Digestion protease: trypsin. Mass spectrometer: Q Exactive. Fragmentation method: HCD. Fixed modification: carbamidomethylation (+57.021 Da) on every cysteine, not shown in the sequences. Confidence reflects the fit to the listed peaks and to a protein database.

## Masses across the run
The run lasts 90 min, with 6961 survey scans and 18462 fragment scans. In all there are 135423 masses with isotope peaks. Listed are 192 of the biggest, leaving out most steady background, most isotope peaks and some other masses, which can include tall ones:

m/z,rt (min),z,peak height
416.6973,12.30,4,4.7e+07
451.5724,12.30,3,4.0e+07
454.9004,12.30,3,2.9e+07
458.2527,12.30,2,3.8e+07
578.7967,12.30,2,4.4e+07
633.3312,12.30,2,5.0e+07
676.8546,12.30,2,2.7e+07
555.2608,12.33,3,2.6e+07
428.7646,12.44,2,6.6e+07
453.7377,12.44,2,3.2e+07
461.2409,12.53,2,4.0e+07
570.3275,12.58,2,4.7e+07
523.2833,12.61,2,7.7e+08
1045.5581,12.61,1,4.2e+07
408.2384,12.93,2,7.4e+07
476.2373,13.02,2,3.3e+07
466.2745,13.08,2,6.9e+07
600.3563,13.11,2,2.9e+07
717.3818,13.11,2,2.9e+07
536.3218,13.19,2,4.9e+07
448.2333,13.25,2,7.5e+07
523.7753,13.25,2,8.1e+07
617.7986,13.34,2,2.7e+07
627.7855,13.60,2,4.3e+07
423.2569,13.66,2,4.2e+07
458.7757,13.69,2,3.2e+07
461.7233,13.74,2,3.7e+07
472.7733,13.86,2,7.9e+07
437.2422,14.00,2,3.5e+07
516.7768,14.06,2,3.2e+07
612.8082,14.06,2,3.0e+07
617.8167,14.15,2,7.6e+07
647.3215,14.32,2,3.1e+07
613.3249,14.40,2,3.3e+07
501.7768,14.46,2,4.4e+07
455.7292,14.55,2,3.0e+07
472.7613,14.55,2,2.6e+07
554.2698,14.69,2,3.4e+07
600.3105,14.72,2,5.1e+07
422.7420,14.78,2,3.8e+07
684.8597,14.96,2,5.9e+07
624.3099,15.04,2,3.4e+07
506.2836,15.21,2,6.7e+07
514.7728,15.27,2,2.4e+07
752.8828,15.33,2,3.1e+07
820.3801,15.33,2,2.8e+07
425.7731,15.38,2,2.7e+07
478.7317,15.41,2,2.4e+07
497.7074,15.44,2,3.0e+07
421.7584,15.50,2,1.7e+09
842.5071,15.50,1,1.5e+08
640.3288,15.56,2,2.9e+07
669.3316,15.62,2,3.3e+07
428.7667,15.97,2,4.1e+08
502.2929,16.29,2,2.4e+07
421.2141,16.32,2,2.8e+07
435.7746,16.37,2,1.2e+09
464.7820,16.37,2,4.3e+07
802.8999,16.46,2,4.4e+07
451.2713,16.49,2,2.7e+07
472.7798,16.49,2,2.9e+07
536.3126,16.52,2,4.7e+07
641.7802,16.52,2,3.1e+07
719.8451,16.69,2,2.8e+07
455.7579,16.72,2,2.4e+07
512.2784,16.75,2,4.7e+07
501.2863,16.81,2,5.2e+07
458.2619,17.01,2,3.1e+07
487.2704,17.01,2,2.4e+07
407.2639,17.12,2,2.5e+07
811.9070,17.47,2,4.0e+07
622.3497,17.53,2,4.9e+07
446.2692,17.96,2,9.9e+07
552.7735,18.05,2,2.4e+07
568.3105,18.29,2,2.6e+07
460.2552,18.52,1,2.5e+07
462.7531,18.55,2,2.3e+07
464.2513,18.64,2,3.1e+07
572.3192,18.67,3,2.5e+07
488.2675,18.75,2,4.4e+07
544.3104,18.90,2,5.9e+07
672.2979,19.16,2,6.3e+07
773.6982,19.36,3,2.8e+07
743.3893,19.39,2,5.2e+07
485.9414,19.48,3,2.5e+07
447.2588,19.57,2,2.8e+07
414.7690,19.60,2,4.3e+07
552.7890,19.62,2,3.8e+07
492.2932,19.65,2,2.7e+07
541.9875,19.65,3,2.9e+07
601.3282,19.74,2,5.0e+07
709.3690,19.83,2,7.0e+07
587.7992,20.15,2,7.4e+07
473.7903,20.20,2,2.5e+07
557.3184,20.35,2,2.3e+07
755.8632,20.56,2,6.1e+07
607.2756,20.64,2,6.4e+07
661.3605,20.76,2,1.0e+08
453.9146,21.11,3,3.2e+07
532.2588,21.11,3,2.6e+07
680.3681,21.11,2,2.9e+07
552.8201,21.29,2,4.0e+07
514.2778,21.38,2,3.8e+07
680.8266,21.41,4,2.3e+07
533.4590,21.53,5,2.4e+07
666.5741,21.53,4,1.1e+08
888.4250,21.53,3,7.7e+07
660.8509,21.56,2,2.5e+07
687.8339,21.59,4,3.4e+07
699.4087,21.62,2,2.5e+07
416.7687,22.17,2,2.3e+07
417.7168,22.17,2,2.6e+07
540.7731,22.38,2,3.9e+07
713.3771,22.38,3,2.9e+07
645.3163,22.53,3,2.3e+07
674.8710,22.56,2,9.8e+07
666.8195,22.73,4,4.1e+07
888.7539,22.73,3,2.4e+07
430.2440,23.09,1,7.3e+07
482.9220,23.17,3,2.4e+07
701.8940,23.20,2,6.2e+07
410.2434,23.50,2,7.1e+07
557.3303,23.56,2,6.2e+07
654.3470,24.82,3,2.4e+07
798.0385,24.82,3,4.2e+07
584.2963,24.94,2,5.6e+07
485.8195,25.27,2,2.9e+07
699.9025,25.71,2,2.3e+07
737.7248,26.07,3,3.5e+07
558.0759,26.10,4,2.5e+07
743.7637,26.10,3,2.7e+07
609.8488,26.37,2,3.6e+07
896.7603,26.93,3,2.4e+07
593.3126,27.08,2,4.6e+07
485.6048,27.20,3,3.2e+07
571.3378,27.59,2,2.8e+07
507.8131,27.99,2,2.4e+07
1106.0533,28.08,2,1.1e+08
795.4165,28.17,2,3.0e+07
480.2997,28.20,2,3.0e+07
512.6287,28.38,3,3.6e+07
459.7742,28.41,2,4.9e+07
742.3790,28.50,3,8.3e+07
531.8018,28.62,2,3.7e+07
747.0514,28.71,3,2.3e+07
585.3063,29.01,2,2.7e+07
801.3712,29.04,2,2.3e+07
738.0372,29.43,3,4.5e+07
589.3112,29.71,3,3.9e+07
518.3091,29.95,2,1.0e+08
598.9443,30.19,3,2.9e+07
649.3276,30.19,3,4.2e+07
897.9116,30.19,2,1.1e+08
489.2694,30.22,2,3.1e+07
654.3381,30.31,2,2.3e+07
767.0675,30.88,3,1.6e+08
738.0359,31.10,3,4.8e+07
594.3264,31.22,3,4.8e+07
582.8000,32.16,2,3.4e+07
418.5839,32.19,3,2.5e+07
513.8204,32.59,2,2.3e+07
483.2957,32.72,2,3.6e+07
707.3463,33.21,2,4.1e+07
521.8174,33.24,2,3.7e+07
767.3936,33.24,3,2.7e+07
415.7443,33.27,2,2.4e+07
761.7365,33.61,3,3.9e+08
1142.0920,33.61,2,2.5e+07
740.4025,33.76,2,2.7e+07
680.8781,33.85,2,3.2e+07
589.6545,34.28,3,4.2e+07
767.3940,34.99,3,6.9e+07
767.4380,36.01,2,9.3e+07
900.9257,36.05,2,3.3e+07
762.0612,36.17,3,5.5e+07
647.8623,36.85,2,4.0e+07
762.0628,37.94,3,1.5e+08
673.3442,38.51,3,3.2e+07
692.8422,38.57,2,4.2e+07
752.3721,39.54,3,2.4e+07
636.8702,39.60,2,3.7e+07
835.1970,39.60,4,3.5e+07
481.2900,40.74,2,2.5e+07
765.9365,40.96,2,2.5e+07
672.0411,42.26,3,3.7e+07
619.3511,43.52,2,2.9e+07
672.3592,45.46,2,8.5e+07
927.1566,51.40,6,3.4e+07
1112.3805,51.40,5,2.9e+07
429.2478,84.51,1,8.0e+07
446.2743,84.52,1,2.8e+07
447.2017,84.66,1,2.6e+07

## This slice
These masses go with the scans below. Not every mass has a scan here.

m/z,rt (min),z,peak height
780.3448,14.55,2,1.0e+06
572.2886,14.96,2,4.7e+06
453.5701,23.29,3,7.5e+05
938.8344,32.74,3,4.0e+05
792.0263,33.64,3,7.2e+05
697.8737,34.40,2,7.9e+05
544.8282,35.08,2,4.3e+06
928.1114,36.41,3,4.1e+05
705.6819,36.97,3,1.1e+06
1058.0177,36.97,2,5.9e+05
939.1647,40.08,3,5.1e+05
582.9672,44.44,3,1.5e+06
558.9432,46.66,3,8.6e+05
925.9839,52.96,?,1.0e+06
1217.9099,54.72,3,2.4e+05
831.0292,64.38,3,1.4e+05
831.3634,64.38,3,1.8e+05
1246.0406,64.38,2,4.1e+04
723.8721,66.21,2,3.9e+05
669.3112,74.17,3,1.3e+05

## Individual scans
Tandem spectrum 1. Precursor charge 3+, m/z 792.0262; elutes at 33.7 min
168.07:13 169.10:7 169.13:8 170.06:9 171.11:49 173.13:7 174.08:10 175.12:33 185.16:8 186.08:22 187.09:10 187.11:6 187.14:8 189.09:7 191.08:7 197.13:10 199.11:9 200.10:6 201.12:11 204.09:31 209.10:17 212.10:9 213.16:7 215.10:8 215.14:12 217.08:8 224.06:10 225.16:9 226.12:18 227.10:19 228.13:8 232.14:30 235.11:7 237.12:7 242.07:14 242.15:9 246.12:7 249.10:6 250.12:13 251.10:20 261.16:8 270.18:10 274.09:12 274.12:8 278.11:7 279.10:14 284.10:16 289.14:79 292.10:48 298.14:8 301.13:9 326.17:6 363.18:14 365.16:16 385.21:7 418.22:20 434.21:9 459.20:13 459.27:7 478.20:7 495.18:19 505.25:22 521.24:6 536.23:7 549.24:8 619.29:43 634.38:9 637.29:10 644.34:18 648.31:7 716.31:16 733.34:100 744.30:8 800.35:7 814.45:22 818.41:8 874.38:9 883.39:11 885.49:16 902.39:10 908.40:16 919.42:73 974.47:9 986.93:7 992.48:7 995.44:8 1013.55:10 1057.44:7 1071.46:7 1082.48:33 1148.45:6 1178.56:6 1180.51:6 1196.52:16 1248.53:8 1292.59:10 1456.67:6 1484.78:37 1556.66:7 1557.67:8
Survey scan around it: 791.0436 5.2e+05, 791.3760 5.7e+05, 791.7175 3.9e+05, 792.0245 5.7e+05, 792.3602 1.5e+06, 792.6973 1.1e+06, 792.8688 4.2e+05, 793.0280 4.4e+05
Call: GIVDPQHASSWNYWNNSWGR
Posterior probability: 0.90
Assigned peaks:
| m/z | ion |
|---|---|
| 175.12 | y1 |
| 232.14 | y2 |
| 418.22 | y3 |
| 505.25 | y4 |
| 619.29 | y5 |
| 733.34 | y6 |
| 919.42 | y7 |
| 1082.48 | y8 |
| 1196.52 | y9 |
| 1556.66 | y12 |
| 995.44 | y16(2+) |
| 171.11 | b2 |
| 270.18 | b3 |
| 385.21 | b4 |
| 818.41 | b8 |
| 992.48 | b10 |
| 1178.56 | b11 |
| 1292.59 | b12 |
| 716.31 | y6-NH3 |
| 902.39 | y7-NH3 |
| 874.38 | y14-NH3(2+) |
| 986.93 | y16-NH3(2+) |
| 974.47 | b10-H2O |
| 363.18 | int(PQH) |
| 434.21 | int(PQHA) |
| 478.20 | int(DPQH) |
| 521.24 | int(PQHAS) |
| 1557.67 | y12 M+1 |

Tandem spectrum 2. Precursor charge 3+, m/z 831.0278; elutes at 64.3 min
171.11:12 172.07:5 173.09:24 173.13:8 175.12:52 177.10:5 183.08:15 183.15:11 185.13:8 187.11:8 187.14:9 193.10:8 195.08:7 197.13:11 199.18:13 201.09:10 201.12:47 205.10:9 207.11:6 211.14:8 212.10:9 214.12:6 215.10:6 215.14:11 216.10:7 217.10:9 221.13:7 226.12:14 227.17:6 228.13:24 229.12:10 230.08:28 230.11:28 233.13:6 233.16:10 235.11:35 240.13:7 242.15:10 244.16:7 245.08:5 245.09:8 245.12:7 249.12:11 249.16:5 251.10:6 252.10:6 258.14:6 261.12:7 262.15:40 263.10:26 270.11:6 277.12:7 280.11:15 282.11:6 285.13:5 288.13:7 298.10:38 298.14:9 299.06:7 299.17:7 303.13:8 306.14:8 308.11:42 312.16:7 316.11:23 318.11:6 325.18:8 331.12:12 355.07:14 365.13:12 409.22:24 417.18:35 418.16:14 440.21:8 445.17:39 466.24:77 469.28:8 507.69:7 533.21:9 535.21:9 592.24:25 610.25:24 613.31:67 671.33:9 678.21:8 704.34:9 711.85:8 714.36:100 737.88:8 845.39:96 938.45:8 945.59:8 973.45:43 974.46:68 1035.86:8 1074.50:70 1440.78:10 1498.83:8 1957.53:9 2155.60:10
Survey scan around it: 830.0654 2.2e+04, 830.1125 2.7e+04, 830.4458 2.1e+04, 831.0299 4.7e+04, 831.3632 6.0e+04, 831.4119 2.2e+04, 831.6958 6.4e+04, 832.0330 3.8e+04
Call: EADFFCFGTNDLTQMTFGFSR
Posterior probability: 0.99
Assigned peaks:
| m/z | ion |
|---|---|
| 175.12 | y1 |
| 262.15 | y2 |
| 409.22 | y3 |
| 466.24 | y4 |
| 613.31 | y5 |
| 714.36 | y6 |
| 845.39 | y7 |
| 973.45 | y8 |
| 1074.50 | y9 |
| 201.09 | b2 |
| 316.11 | b3 |
| 610.25 | b5 |
| 245.12 | y2-NH3 |
| 183.08 | b2-H2O |
| 298.10 | b3-H2O |
| 445.17 | b4-H2O |
| 592.24 | b5-H2O |
| 173.09 | a2 |
| 177.10 | int(FG-CO) |
| 187.14 | int(LT-CO) |
| 197.13 | int(LT-H2O) |
| 201.12 | int(DL-CO) |
| 205.10 | int(FG) |
| 207.11 | int(FS-CO) |
| 212.10 | int(TQ-H2O) |
| 215.14 | int(LT) |
| 216.10 | int(TN) |
| 217.10 | int(FS-H2O) |
| 221.13 | int(TF-CO) |
| 229.12 | int(DL) |
| 230.08 | int(ND) |
| 230.11 | int(TQ) |
| 235.11 | int(FS) |
| 249.12 | int(TF) |
| 263.10 | int(DF) |
| 280.11 | int(FC-CO) |
| 288.13 | int(FGT-H2O) |
| 306.14 | int(FGT) |
| 308.11 | int(FC) |
| 331.12 | int(TND) |
| 365.13 | int(CFG) |

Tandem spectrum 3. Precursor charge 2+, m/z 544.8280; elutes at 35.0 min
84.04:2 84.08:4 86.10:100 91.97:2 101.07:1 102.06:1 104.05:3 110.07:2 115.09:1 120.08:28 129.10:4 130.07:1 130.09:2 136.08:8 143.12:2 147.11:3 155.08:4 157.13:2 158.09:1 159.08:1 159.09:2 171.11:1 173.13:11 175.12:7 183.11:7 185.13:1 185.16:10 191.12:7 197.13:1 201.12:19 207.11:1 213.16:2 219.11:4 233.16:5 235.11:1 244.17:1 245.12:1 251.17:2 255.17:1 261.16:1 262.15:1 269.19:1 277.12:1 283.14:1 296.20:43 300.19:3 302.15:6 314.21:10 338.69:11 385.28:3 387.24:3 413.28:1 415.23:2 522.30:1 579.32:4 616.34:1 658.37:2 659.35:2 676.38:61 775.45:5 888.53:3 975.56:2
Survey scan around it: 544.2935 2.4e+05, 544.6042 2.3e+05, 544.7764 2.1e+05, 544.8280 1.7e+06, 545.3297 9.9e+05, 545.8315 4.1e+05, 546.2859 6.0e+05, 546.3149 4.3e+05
Call: ISLVPGFISR
Posterior probability: 0.99
Assigned peaks:
| m/z | ion |
|---|---|
| 175.12 | y1 |
| 262.15 | y2 |
| 522.30 | y4 |
| 579.32 | y5 |
| 676.38 | y6 |
| 338.69 | y6(2+) |
| 775.45 | y7 |
| 888.53 | y8 |
| 975.56 | y9 |
| 201.12 | b2 |
| 314.21 | b3 |
| 413.28 | b4 |
| 158.09 | y1-NH3 |
| 245.12 | y2-NH3 |
| 658.37 | y6-H2O |
| 659.35 | y6-NH3 |
| 183.11 | b2-H2O |
| 296.20 | b3-H2O |
| 173.13 | a2 |
| 385.28 | a4 |
| 155.08 | int(PG) |
| 185.16 | int(LV-CO) |
| 197.13 | int(VP) |
| 213.16 | int(LV) |
| 233.16 | int(FI-CO) |
| 261.16 | int(FI) |
| 300.19 | int(SLV) |
| 302.15 | int(PGF) |
| 415.23 | int(PGFI) |
| 86.10 | imm. L/I |
| 120.08 | imm. F |

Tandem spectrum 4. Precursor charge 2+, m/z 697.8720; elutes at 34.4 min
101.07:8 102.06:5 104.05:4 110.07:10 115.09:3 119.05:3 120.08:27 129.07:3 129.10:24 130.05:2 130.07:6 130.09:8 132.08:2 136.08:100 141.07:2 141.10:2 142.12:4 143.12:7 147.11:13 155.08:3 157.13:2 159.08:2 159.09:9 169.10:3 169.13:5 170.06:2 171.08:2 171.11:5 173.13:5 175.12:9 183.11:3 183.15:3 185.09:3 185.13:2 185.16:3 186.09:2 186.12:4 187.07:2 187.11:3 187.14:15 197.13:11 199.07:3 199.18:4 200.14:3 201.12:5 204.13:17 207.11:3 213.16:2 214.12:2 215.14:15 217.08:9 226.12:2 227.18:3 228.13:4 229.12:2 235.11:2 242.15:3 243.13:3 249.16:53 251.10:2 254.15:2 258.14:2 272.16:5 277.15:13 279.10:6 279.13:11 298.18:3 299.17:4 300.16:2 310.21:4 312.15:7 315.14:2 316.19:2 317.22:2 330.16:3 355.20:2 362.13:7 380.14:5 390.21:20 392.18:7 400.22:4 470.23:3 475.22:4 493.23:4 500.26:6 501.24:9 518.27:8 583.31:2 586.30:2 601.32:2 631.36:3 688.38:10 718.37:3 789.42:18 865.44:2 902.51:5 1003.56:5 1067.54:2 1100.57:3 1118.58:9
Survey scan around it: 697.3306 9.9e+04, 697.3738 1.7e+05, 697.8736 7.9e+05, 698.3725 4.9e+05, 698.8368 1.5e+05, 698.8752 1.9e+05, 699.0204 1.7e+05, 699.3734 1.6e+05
Call: LYDTLTGIQWGK
Posterior probability: 0.99
Assigned peaks:
| m/z | ion |
|---|---|
| 147.11 | y1 |
| 204.13 | y2 |
| 390.21 | y3 |
| 518.27 | y4 |
| 631.36 | y5 |
| 688.38 | y6 |
| 789.42 | y7 |
| 902.51 | y8 |
| 1003.56 | y9 |
| 1118.58 | y10 |
| 277.15 | b2 |
| 392.18 | b3 |
| 493.23 | b4 |
| 129.10 | y1-H2O |
| 130.09 | y1-NH3 |
| 186.12 | y2-H2O |
| 187.11 | y2-NH3 |
| 500.26 | y4-H2O |
| 501.24 | y4-NH3 |
| 1100.57 | y10-H2O |
| 475.22 | b4-H2O |
| 249.16 | a2 |
| 141.07 | int(TG-H2O) |
| 143.12 | int(GI-CO) |
| 159.08 | int(TG) |
| 171.11 | int(GI) |
| 187.14 | int(TL-CO) |
| 197.13 | int(TL-H2O) |
| 199.07 | int(DT-H2O) |
| 215.14 | int(TL) |
| 217.08 | int(DT) |
| 242.15 | int(IQ) |
| 251.10 | int(YD-CO) |
| 254.15 | int(LTG-H2O) |
| 272.16 | int(LTG) |
| 279.10 | int(YD) |
| 298.18 | int(TLT-H2O) |
| 299.17 | int(GIQ) |
| 312.15 | int(DTL-H2O) |
| 315.14 | int(QW) |
| 316.19 | int(TLT) |
| 330.16 | int(DTL) |
| 362.13 | int(YDT-H2O) |
| 380.14 | int(YDT) |
| 400.22 | int(TGIQ) |
| 101.07 | imm. Q |
| 136.08 | imm. Y |
| 159.09 | imm. W |

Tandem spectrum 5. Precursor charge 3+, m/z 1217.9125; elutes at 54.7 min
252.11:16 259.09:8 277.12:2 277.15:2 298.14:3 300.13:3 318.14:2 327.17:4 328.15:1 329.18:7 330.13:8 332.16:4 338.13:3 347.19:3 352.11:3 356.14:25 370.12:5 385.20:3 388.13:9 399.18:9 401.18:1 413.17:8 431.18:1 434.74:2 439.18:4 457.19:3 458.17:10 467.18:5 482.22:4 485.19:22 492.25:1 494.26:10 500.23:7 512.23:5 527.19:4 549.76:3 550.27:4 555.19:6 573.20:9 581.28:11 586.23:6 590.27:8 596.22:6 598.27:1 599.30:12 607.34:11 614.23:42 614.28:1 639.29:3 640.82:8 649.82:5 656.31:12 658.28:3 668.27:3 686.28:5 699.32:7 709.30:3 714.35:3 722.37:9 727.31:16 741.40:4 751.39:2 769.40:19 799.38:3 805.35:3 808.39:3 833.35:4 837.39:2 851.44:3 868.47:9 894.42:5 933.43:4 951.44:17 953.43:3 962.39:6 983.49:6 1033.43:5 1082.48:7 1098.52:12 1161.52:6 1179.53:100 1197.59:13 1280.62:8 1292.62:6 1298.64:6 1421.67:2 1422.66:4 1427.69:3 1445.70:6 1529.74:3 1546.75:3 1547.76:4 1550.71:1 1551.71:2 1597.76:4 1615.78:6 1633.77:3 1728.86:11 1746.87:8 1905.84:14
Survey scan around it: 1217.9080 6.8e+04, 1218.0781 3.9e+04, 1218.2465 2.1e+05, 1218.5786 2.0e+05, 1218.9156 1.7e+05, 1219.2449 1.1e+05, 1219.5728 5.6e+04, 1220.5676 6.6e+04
Call: NHFTVGIVDDVTFTSLPEEEEIPMGGDDLFEAK
Posterior probability: 0.99
Assigned peaks:
| m/z | ion |
|---|---|
| 347.19 | y3 |
| 494.26 | y4 |
| 607.34 | y5 |
| 722.37 | y6 |
| 837.39 | y7 |
| 894.42 | y8 |
| 951.44 | y9 |
| 1082.48 | y10 |
| 1179.53 | y11 |
| 590.27 | y11(2+) |
| 1292.62 | y12 |
| 1421.67 | y13 |
| 1550.71 | y14 |
| 1905.84 | y17 |
| 953.43 | y17(2+) |
| 252.11 | b2 |
| 399.18 | b3 |
| 500.23 | b4 |
| 599.30 | b5 |
| 656.31 | b6 |
| 769.40 | b7 |
| 385.20 | b7(2+) |
| 868.47 | b8 |
| 434.74 | b8(2+) |
| 983.49 | b9 |
| 492.25 | b9(2+) |
| 1098.52 | b10 |
| 549.76 | b10(2+) |
| 1197.59 | b11 |
| 1298.64 | b12 |
| 649.82 | b12(2+) |
| 1445.70 | b13 |
| 1546.75 | b14 |
| 1633.77 | b15 |
| 1746.87 | b16 |
| 329.18 | y3-H2O |
| 933.43 | y9-H2O |
| 1161.52 | y11-H2O |
| 482.22 | b4-H2O |
| 581.28 | b5-H2O |
| 639.29 | b6-NH3 |
| 751.39 | b7-H2O |
| 851.44 | b8-NH3 |
| 1280.62 | b12-H2O |
| 640.82 | b12-H2O(2+) |
| 1427.69 | b13-H2O |
| 714.35 | b13-H2O(2+) |
| 1615.78 | b15-H2O |
| 808.39 | b15-H2O(2+) |
| 1728.86 | b16-H2O |
| 741.40 | a7 |
| 259.09 | int(EE) |
| 277.12 | int(FE) |
| 330.13 | int(VDD) |
| 338.13 | int(PEE-H2O) |
| 356.14 | int(PEE) |
| 370.12 | int(EEE-H2O) |
| 388.13 | int(EEE) |
| 431.18 | int(DDVT) |
| 458.17 | int(PMGGD) |
| 485.19 | int(PEEE) |
| 573.20 | int(PMGGDD) |
| 614.23 | int(PEEEE) |
| 727.31 | int(PEEEEI) |
| 550.27 | b10(2+) M+1 |
| 1547.76 | b14 M+1 |
| 1551.71 | y14 M+1 |

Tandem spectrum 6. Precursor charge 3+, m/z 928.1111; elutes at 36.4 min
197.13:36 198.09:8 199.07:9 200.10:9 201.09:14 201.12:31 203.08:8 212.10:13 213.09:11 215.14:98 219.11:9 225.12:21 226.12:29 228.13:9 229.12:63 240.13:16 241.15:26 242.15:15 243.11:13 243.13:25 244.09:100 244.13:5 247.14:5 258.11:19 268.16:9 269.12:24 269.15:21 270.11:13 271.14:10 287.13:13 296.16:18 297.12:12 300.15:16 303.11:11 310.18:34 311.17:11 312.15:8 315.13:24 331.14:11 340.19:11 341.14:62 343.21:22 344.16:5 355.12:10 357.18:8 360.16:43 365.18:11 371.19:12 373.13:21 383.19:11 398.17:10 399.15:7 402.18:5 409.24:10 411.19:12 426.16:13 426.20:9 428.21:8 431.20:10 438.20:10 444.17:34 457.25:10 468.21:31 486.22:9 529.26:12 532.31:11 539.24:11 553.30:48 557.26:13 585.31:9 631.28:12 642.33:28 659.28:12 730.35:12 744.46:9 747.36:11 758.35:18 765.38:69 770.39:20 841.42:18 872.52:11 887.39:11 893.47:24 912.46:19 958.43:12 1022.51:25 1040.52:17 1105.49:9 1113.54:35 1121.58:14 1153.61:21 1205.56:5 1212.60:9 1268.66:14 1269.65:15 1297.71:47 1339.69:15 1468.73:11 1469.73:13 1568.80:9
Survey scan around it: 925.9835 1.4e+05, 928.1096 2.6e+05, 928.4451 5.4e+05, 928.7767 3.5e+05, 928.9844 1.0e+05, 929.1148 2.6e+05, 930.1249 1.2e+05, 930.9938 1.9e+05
Call: no peptide assigned

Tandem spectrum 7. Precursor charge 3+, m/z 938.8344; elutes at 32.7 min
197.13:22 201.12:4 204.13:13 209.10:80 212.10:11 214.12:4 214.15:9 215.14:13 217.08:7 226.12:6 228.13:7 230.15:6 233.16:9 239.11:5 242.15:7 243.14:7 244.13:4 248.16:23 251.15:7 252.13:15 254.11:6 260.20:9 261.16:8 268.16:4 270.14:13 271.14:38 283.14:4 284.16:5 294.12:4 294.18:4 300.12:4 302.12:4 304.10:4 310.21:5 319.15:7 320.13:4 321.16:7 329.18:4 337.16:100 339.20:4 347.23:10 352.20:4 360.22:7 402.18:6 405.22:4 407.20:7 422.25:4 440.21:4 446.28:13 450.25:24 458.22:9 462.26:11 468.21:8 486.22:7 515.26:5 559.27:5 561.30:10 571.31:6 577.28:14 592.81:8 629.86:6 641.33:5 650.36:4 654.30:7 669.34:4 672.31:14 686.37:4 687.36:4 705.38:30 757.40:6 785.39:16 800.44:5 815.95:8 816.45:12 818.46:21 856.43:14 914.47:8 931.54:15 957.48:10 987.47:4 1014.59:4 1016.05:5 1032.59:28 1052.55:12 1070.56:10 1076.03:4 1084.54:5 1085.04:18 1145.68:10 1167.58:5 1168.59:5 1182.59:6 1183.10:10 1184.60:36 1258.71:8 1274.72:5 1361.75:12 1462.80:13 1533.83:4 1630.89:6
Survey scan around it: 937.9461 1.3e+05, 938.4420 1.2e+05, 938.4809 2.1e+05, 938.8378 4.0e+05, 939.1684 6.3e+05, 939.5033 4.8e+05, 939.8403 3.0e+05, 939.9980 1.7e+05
Call: NGVYTHIATLNPATSEITLIKDDVTK
Posterior probability: 0.99
Assigned peaks:
| m/z | ion |
|---|---|
| 248.16 | y2 |
| 347.23 | y3 |
| 462.26 | y4 |
| 577.28 | y5 |
| 705.38 | y6 |
| 818.46 | y7 |
| 931.54 | y8 |
| 1032.59 | y9 |
| 1145.68 | y10 |
| 1274.72 | y11 |
| 1361.75 | y12 |
| 1462.80 | y13 |
| 1533.83 | y14 |
| 1630.89 | y15 |
| 815.95 | y15(2+) |
| 271.14 | b3 |
| 672.31 | b6 |
| 785.39 | b7 |
| 856.43 | b8 |
| 957.48 | b9 |
| 1070.56 | b10 |
| 1184.60 | b11 |
| 592.81 | b11(2+) |
| 641.33 | b12(2+) |
| 230.15 | y2-H2O |
| 559.27 | y5-H2O |
| 687.36 | y6-H2O |
| 1014.59 | y9-H2O |
| 254.11 | b3-NH3 |
| 654.30 | b6-H2O |
| 1052.55 | b10-H2O |
| 1167.58 | b11-NH3 |
| 243.14 | a3 |
| 757.40 | a7 |
| 252.13 | int(PAT-H2O) |
| 270.14 | int(PAT) |
| 283.14 | int(NPA) |
| 329.18 | int(TLN) |
| 352.20 | int(THI) |
| 402.18 | int(YTH) |
| 458.22 | int(KDDV) |
| 486.22 | int(PATSE) |
| 515.26 | int(YTHI) |
| 816.45 | y15(2+) M+1 |
| 1168.59 | b11-NH3 M+1 |

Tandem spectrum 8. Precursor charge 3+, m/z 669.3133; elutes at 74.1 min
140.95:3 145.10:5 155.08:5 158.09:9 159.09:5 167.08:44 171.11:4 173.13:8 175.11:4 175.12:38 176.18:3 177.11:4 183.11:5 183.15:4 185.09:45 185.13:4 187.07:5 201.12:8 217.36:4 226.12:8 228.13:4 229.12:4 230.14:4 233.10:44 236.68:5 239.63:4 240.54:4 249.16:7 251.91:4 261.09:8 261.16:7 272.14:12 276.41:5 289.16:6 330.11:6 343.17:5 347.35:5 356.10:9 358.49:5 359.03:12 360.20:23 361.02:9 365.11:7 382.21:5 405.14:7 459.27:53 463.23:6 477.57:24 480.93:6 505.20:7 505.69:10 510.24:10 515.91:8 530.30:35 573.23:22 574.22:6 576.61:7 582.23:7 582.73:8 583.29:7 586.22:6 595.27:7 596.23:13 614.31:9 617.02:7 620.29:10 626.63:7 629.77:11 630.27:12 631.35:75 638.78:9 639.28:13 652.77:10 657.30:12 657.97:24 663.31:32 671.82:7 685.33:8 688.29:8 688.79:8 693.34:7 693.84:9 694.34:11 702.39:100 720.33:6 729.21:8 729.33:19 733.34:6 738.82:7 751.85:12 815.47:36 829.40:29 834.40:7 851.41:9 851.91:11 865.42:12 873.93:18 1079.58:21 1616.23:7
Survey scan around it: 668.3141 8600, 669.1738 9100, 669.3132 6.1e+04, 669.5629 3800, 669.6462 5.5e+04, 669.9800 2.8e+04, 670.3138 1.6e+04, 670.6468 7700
Call: unidentified

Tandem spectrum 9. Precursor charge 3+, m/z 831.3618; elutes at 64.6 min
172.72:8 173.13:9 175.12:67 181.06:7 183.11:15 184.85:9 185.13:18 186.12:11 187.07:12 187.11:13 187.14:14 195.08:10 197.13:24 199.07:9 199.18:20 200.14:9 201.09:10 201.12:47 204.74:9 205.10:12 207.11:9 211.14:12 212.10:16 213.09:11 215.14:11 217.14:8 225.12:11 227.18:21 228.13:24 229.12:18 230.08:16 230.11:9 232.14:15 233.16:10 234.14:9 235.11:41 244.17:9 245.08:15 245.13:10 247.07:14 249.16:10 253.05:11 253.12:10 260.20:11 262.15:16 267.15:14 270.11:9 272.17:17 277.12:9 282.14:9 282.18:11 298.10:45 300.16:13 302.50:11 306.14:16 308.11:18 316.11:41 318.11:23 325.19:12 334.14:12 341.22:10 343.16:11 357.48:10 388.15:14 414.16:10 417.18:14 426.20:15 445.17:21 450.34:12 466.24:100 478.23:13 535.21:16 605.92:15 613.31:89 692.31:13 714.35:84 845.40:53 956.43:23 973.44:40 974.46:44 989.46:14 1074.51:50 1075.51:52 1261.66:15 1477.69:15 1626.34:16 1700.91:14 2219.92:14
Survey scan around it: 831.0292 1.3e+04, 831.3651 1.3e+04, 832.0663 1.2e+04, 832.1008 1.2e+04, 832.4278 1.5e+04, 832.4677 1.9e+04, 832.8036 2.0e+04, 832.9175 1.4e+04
Call: EADFFCFGTNDLTQMTFGFSR isolated at M+1
Posterior probability: 0.85
Alternative assignments: EADFFCFGTN(+0.98)DLTQMTFGFSR - 0.15
Either deamidation, or the instrument picked a heavier isotope.
Assigned peaks for the leading candidate:
| m/z | ion |
|---|---|
| 175.12 | y1 |
| 262.15 | y2 |
| 466.24 | y4 |
| 613.31 | y5 |
| 714.35 | y6 |
| 845.40 | y7 |
| 973.44 | y8 |
| 1074.51 | y9 |
| 201.09 | b2 |
| 316.11 | b3 |
| 956.43 | y8-NH3 |
| 478.23 | y8-H2O(2+) |
| 298.10 | b3-H2O |
| 445.17 | b4-H2O |
| 306.14 | int(FGT) |
| 334.14 | int(ADF) |
| 343.16 | int(NDL) |
| 388.15 | int(GTND) |
| 1075.51 | y9 M+1 |

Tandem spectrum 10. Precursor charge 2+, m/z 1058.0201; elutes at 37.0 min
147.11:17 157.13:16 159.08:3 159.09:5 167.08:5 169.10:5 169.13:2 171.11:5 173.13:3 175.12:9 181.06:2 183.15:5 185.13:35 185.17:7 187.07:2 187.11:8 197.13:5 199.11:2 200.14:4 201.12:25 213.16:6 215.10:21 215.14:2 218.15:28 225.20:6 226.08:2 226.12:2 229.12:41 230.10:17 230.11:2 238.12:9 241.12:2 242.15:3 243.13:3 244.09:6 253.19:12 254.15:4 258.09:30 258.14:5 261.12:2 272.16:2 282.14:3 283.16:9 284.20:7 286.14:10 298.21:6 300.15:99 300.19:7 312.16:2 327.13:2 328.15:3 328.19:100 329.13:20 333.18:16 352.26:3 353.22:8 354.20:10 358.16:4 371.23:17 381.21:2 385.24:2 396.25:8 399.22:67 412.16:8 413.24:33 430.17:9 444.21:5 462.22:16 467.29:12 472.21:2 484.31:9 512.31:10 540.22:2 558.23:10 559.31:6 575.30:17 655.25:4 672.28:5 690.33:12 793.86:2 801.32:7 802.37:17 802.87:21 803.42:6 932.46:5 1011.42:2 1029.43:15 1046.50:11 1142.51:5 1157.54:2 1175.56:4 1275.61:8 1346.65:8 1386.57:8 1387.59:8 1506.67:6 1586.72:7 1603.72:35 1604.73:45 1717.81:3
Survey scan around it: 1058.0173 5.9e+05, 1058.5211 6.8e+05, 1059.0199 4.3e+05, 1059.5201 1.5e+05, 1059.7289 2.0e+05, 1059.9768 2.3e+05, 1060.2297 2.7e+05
Call: VDLALPCATQNELDLEDAK
Posterior probability: 0.50
Alternative assignments: VDLALPCATQNELDIEDAK - 0.50
Mass alone cannot separate the I and L versions.
Assigned peaks for the leading candidate:
| m/z | ion |
|---|---|
| 147.11 | y1 |
| 218.15 | y2 |
| 333.18 | y3 |
| 462.22 | y4 |
| 575.30 | y5 |
| 690.33 | y6 |
| 803.42 | y7 |
| 932.46 | y8 |
| 1046.50 | y9 |
| 1275.61 | y11 |
| 1346.65 | y12 |
| 1506.67 | y13 |
| 1603.72 | y14 |
| 802.37 | y14(2+) |
| 215.10 | b2 |
| 328.19 | b3 |
| 399.22 | b4 |
| 512.31 | b5 |
| 200.14 | y2-H2O |
| 201.12 | y2-NH3 |
| 444.21 | y4-H2O |
| 1157.54 | y10-NH3 |
| 381.21 | b4-H2O |
| 187.11 | a2 |
| 300.19 | a3 |
| 371.23 | a4 |
| 484.31 | a5 |
| 298.21 | int(LAL) |
| 300.15 | int(DLA) |
| 329.13 | int(PCA) |
| 358.16 | int(ELD) |
| 413.24 | int(DLAL) |
| 430.17 | int(PCAT) |
| 472.21 | int(NELD) |
| 558.23 | int(PCATQ) |
| 672.28 | int(PCATQN) |
| 802.87 | y14(2+) M+1 |
| 1604.73 | y14 M+1 |

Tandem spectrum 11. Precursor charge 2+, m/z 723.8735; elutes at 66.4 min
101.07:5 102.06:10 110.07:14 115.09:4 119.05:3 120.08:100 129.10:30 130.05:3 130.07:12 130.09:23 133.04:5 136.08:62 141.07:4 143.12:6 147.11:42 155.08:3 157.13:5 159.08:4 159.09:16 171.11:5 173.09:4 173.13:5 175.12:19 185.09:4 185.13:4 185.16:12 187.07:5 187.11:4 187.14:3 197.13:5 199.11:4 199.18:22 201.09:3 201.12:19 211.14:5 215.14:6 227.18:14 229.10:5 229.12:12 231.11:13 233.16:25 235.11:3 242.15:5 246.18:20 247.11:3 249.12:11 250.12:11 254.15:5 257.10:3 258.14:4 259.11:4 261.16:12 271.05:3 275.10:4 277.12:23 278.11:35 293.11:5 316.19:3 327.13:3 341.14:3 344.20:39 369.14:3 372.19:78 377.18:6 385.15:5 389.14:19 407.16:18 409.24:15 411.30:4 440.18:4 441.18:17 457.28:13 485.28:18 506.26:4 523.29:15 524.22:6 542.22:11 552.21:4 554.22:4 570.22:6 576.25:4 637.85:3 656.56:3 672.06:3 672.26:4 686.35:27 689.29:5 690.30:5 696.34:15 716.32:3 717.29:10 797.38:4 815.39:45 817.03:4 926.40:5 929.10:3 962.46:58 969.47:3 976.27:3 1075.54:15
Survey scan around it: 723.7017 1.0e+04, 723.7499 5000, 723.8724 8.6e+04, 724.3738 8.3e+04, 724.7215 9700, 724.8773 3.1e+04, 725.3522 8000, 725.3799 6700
Call: (-17.03)-QFILFEYNYVK
Posterior probability: 0.99
Assigned peaks:
| m/z | ion |
|---|---|
| 147.11 | y1 |
| 246.18 | y2 |
| 409.24 | y3 |
| 523.29 | y4 |
| 686.35 | y5 |
| 815.39 | y6 |
| 962.46 | y7 |
| 1075.54 | y8 |
| 259.11 | b2 |
| 372.19 | b3 |
| 485.28 | b4 |
| 129.10 | y1-H2O |
| 130.09 | y1-NH3 |
| 506.26 | y4-NH3 |
| 797.38 | y6-H2O |
| 231.11 | a2 |
| 344.20 | a3 |
| 457.28 | a4 |
| 199.18 | int(IL-CO) |
| 227.18 | int(IL) |
| 233.16 | int(FI-CO) |
| 249.12 | int(FE-CO) |
| 250.12 | int(YN-CO) |
| 261.16 | int(FI) |
| 275.10 | int(EY-H2O) |
| 277.12 | int(FE) |
| 278.11 | int(YN) |
| 293.11 | int(EY) |
| 377.18 | int(NYV) |
| 389.14 | int(EYN-H2O) |
| 407.16 | int(EYN) |
| 440.18 | int(FEY) |
| 441.18 | int(YNY) |
| 554.22 | int(FEYN) |
| 570.22 | int(EYNY) |
| 101.07 | imm. Q |
| 102.06 | imm. E |
| 120.08 | imm. F |
| 136.08 | imm. Y |

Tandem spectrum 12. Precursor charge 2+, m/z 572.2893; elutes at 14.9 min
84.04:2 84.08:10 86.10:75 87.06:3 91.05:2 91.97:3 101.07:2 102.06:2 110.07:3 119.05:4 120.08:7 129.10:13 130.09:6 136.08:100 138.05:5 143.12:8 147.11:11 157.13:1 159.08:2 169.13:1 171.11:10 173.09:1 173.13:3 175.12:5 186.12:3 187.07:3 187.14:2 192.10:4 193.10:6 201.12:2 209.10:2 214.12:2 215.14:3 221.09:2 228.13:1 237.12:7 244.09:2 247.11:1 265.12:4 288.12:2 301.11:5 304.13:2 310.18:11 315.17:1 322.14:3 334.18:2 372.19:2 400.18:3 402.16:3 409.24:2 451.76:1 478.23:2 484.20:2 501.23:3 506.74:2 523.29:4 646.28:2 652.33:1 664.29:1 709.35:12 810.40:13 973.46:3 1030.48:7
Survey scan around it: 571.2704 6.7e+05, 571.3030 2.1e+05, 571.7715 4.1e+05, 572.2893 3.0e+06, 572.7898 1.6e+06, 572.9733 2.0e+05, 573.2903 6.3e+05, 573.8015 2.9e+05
Call: LGYTGENVYK
Posterior probability: 0.99
Assigned peaks:
| m/z | ion |
|---|---|
| 147.11 | y1 |
| 310.18 | y2 |
| 409.24 | y3 |
| 523.29 | y4 |
| 652.33 | y5 |
| 709.35 | y6 |
| 810.40 | y7 |
| 973.46 | y8 |
| 1030.48 | y9 |
| 171.11 | b2 |
| 334.18 | b3 |
| 129.10 | y1-H2O |
| 130.09 | y1-NH3 |
| 478.23 | y8-H2O(2+) |
| 506.74 | y9-H2O(2+) |
| 143.12 | a2 |
| 159.08 | int(TG) |
| 186.12 | int(NV-CO) |
| 187.07 | int(GE) |
| 193.10 | int(GY-CO) |
| 214.12 | int(NV) |
| 221.09 | int(GY) |
| 237.12 | int(YT-CO) |
| 244.09 | int(EN) |
| 247.11 | int(YT-H2O) |
| 265.12 | int(YT) |
| 288.12 | int(TGE) |
| 301.11 | int(GEN) |
| 304.13 | int(GYT-H2O) |
| 322.14 | int(GYT) |
| 400.18 | int(GENV) |
| 402.16 | int(TGEN) |
| 84.04 | imm. E-H2O |
| 84.08 | imm. K-NH3 |
| 86.10 | imm. L/I |
| 87.06 | imm. N |
| 102.06 | imm. E |
| 136.08 | imm. Y |

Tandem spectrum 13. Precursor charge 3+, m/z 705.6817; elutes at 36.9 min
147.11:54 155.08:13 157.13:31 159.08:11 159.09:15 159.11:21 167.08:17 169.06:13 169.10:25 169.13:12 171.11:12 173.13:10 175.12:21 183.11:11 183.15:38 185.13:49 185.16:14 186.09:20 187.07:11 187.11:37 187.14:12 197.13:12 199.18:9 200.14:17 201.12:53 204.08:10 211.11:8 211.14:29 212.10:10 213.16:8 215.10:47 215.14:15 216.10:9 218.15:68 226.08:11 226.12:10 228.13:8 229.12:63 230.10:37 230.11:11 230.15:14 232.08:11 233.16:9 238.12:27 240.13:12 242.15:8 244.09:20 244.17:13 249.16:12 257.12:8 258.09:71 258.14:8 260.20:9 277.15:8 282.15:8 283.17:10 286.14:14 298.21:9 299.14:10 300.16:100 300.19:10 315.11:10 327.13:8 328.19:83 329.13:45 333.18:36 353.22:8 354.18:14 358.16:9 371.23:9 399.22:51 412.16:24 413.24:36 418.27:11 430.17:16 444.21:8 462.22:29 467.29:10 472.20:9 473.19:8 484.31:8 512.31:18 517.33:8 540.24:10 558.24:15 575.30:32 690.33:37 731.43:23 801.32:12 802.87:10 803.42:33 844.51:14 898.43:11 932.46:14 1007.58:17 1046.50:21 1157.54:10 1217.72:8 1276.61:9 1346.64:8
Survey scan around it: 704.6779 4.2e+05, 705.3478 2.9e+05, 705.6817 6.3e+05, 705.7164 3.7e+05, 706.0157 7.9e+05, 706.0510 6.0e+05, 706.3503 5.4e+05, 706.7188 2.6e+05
Call: VDLALPCATQNELDLEDAK
Posterior probability: 0.50
Alternative assignments: VDLALPCATQNELDIEDAK - 0.50
Mass alone cannot separate the I and L versions.
Assigned peaks for the leading candidate:
| m/z | ion |
|---|---|
| 147.11 | y1 |
| 218.15 | y2 |
| 333.18 | y3 |
| 462.22 | y4 |
| 575.30 | y5 |
| 690.33 | y6 |
| 803.42 | y7 |
| 932.46 | y8 |
| 1046.50 | y9 |
| 1346.64 | y12 |
| 215.10 | b2 |
| 328.19 | b3 |
| 399.22 | b4 |
| 512.31 | b5 |
| 200.14 | y2-H2O |
| 201.12 | y2-NH3 |
| 444.21 | y4-H2O |
| 1157.54 | y10-NH3 |
| 187.11 | a2 |
| 300.19 | a3 |
| 371.23 | a4 |
| 484.31 | a5 |
| 298.21 | int(LAL) |
| 300.16 | int(DLA) |
| 329.13 | int(PCA) |
| 358.16 | int(ELD) |
| 413.24 | int(DLAL) |
| 430.17 | int(PCAT) |
| 472.20 | int(NELD) |
| 558.24 | int(PCATQ) |

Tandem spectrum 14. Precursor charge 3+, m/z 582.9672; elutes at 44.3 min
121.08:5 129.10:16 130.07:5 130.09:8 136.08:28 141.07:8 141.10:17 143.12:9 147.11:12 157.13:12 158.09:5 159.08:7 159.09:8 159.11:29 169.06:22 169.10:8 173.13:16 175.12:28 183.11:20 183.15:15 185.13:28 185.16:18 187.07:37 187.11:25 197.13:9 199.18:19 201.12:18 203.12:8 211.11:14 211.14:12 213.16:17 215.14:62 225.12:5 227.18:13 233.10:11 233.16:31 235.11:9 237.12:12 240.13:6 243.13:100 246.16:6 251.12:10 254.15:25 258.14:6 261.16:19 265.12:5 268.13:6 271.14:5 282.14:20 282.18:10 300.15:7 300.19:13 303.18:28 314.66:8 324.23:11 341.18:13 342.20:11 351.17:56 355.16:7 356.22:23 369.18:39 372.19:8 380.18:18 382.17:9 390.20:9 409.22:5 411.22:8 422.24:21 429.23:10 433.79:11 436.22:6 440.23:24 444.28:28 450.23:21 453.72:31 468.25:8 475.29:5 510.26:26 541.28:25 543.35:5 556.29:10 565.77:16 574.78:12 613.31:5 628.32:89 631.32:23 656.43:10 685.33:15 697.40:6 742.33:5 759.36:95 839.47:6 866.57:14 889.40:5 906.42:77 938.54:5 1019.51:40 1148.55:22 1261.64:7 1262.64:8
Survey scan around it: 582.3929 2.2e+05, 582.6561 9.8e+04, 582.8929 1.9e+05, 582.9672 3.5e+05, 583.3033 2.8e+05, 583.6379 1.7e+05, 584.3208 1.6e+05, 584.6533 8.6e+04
Call: EGLSVLELFMSTHGAR
Posterior probability: 0.99
Assigned peaks:
| m/z | ion |
|---|---|
| 175.12 | y1 |
| 246.16 | y2 |
| 303.18 | y3 |
| 440.23 | y4 |
| 541.28 | y5 |
| 271.14 | y5(2+) |
| 628.32 | y6 |
| 314.66 | y6(2+) |
| 759.36 | y7 |
| 380.18 | y7(2+) |
| 906.42 | y8 |
| 453.72 | y8(2+) |
| 1019.51 | y9 |
| 510.26 | y9(2+) |
| 1148.55 | y10 |
| 574.78 | y10(2+) |
| 1261.64 | y11 |
| 631.32 | y11(2+) |
| 187.07 | b2 |
| 300.15 | b3 |
| 158.09 | y1-NH3 |
| 742.33 | y7-NH3 |
| 889.40 | y8-NH3 |
| 565.77 | y10-H2O(2+) |
| 169.06 | b2-H2O |
| 282.14 | b3-H2O |
| 369.18 | b4-H2O |
| 468.25 | b5-H2O |
| 159.08 | a2 |
| 159.11 | int(SV-CO) |
| 169.10 | int(SV-H2O) |
| 173.13 | int(LS-CO) |
| 183.11 | int(LS-H2O) |
| 185.16 | int(VL-CO) |
| 187.11 | int(SV) |
| 201.12 | int(LS) |
| 213.16 | int(VL) |
| 215.14 | int(LE-CO) |
| 225.12 | int(LE-H2O) |
| 233.16 | int(LF-CO) |
| 240.13 | int(GLS-H2O) |
| 243.13 | int(LE) |
| 258.14 | int(GLS) |
| 261.16 | int(LF) |
| 282.18 | int(LSV-H2O) |
| 300.19 | int(LSV) |
| 342.20 | int(VLE) |
| 356.22 | int(LEL) |
| 372.19 | int(ELF-H2O) |
| 390.20 | int(ELF) |
| 429.23 | int(SVLE) |
| 1262.64 | y11 M+1 |

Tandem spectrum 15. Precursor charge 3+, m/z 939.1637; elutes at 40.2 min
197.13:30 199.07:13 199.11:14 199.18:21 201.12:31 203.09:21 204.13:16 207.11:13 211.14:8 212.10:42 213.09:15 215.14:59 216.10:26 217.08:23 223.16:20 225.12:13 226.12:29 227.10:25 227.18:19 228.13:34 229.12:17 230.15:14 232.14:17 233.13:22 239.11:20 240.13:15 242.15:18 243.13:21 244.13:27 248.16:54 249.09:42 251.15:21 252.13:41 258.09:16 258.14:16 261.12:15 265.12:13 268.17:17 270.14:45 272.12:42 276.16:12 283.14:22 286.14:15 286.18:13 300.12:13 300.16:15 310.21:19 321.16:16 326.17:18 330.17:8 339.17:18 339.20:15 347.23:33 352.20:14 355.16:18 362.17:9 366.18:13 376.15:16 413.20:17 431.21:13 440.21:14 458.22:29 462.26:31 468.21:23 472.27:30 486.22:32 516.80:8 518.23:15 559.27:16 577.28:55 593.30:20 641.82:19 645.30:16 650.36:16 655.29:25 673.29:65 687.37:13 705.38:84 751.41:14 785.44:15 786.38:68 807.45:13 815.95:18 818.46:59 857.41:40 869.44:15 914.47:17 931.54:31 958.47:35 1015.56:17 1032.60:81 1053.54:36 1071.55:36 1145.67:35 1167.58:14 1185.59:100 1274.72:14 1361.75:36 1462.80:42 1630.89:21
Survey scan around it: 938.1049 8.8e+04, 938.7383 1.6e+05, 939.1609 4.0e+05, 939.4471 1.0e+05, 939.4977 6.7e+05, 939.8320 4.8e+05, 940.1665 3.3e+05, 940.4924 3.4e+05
Against scan 7, the neutral mass is about 0.99 Da heavier. The peaks in common include scan 7's y8, y9, y10, y11, y12, y13, y15 and y15(2+). Moved by the same mass: scan 7's b3 to 272.12, b6 to 673.29, b7 to 786.38, b8 to 857.41, b9 to 958.47.
Call: N(+0.98)GVYTHIATLNPATSEITLIKDDVTK
Posterior probability: 0.98
Assigned peaks:
| m/z | ion |
|---|---|
| 248.16 | y2 |
| 347.23 | y3 |
| 462.26 | y4 |
| 577.28 | y5 |
| 705.38 | y6 |
| 818.46 | y7 |
| 931.54 | y8 |
| 1032.60 | y9 |
| 516.80 | y9(2+) |
| 1145.67 | y10 |
| 1274.72 | y11 |
| 1361.75 | y12 |
| 1462.80 | y13 |
| 1630.89 | y15 |
| 815.95 | y15(2+) |
| 1015.56 | y19(2+) |
| 272.12 | b3 |
| 673.29 | b6 |
| 786.38 | b7 |
| 857.41 | b8 |
| 958.47 | b9 |
| 1071.55 | b10 |
| 1185.59 | b11 |
| 593.30 | b11(2+) |
| 641.82 | b12(2+) |
| 230.15 | y2-H2O |
| 559.27 | y5-H2O |
| 687.37 | y6-H2O |
| 518.23 | b5-H2O |
| 655.29 | b6-H2O |
| 1053.54 | b10-H2O |
| 1167.58 | b11-H2O |
| 244.13 | a3 |
| 645.30 | a6 |
| 197.13 | int(TL-H2O) |
| 199.07 | int(SE-H2O) |
| 199.18 | int(LI-CO) |
| 201.12 | int(VT) |
| 212.10 | int(NP) |
| 215.14 | int(TL) |
| 217.08 | int(SE) |
| 223.16 | int(HI-CO) |
| 225.12 | int(EI-H2O) |
| 227.18 | int(LI) |
| 228.13 | int(LN) |
| 239.11 | int(TH) |
| 243.13 | int(EI) |
| 251.15 | int(HI) |
| 252.13 | int(PAT-H2O) |
| 265.12 | int(YT) |
| 268.17 | int(IAT-H2O) |
| 270.14 | int(PAT) |
| 283.14 | int(NPA) |
| 286.18 | int(IAT) |
| 330.17 | int(SEI) |
| 352.20 | int(THI) |
| 431.21 | int(TSEI) |
| 458.22 | int(KDDV) |
| 486.22 | int(PATSE) |

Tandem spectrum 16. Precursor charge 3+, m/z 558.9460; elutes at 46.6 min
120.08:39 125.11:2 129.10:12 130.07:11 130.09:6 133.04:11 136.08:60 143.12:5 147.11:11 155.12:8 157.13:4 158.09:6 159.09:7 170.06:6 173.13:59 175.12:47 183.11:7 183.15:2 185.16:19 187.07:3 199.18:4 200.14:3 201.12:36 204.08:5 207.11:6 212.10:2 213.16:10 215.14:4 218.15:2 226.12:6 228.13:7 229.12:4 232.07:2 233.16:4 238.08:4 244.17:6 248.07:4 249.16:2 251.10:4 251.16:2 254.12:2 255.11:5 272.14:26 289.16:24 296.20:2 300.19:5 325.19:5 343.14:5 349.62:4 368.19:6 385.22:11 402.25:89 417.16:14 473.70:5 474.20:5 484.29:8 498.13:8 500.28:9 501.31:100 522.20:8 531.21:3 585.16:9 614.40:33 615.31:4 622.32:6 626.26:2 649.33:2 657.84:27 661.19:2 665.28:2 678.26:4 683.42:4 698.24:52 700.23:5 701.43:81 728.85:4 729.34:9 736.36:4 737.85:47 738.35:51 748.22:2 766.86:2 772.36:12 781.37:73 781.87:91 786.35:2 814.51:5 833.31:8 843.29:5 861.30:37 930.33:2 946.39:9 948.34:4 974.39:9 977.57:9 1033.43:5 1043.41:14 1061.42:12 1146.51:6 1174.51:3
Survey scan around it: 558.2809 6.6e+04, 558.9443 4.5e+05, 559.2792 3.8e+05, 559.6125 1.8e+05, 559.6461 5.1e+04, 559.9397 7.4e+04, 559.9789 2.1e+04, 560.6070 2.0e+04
Call: LSCAEDYLSLVLNR with a sodium ion in place of a proton (+21.982 Da) (unlocalised)
Posterior probability: 0.90
Assigned peaks:
| m/z | ion |
|---|---|
| 175.12 | y1 |
| 289.16 | y2 |
| 402.25 | y3 |
| 501.31 | y4 |
| 251.16 | y4(2+) |
| 614.40 | y5 |
| 701.43 | y6 |
| 814.51 | y7 |
| 977.57 | y8 |
| 622.32 | y10(2+) |
| 657.84 | y11(2+) |
| 737.85 | y12(2+) |
| 781.37 | y13(2+) |
| 201.12 | b2 |
| 698.24 | b6 |
| 861.30 | b7 |
| 974.39 | b8 |
| 1061.42 | b9 |
| 1174.51 | b10 |
| 158.09 | y1-NH3 |
| 272.14 | y2-NH3 |
| 385.22 | y3-NH3 |
| 484.29 | y4-NH3 |
| 683.42 | y6-H2O |
| 728.85 | y12-H2O(2+) |
| 729.34 | y12-NH3(2+) |
| 772.36 | y13-H2O(2+) |
| 183.11 | b2-H2O |
| 343.14 | b3-H2O |
| 843.29 | b7-H2O |
| 1043.41 | b9-H2O |
| 173.13 | a2 |
| 833.31 | a7 |
| 946.39 | a8 |
| 1033.43 | a9 |
| 1146.51 | a10 |
| 185.16 | int(LV-CO) |
| 200.14 | int(LN-CO) |
| 204.08 | int(CA-CO) |
| 213.16 | int(LV) |
| 228.13 | int(LN) |
| 232.07 | int(CA) |
| 248.07 | int(SC) |
| 300.19 | int(SLV) |
| 498.13 | int(CAE(+21.98)D) |
| 133.04 | imm. C(cam) |
| 136.08 | imm. Y |
| 738.35 | y12(2+) M+1 |
| 781.87 | y13(2+) M+1 |

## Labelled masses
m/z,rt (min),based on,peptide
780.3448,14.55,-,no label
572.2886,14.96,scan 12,LGYTGENVYK
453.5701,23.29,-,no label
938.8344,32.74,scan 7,NGVYTHIATLNPATSEITLIKDDVTK
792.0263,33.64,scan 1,GIVDPQHASSWNYWNNSWGR
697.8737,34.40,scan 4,LYDTLTGIQWGK
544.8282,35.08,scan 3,ISLVPGFISR
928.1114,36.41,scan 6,no label
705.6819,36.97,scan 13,VDLALPCATQNELDLEDAK (I or L uncertain)
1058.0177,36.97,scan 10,VDLALPCATQNELDLEDAK (I or L uncertain)
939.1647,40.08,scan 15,N(+0.98)GVYTHIATLNPATSEITLIKDDVTK
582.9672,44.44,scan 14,EGLSVLELFMSTHGAR
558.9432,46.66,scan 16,LSCAEDYLSLVLNR with a sodium ion in place of a proton (+21.982 Da) (unlocalised)
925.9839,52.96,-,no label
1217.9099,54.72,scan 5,NHFTVGIVDDVTFTSLPEEEEIPMGGDDLFEAK
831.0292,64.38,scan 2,EADFFCFGTNDLTQMTFGFSR
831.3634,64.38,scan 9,EADFFCFGTNDLTQMTFGFSR isolated at M+1
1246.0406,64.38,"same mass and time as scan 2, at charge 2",EADFFCFGTNDLTQMTFGFSR
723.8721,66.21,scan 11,(-17.03)-QFILFEYNYVK
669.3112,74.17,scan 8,no label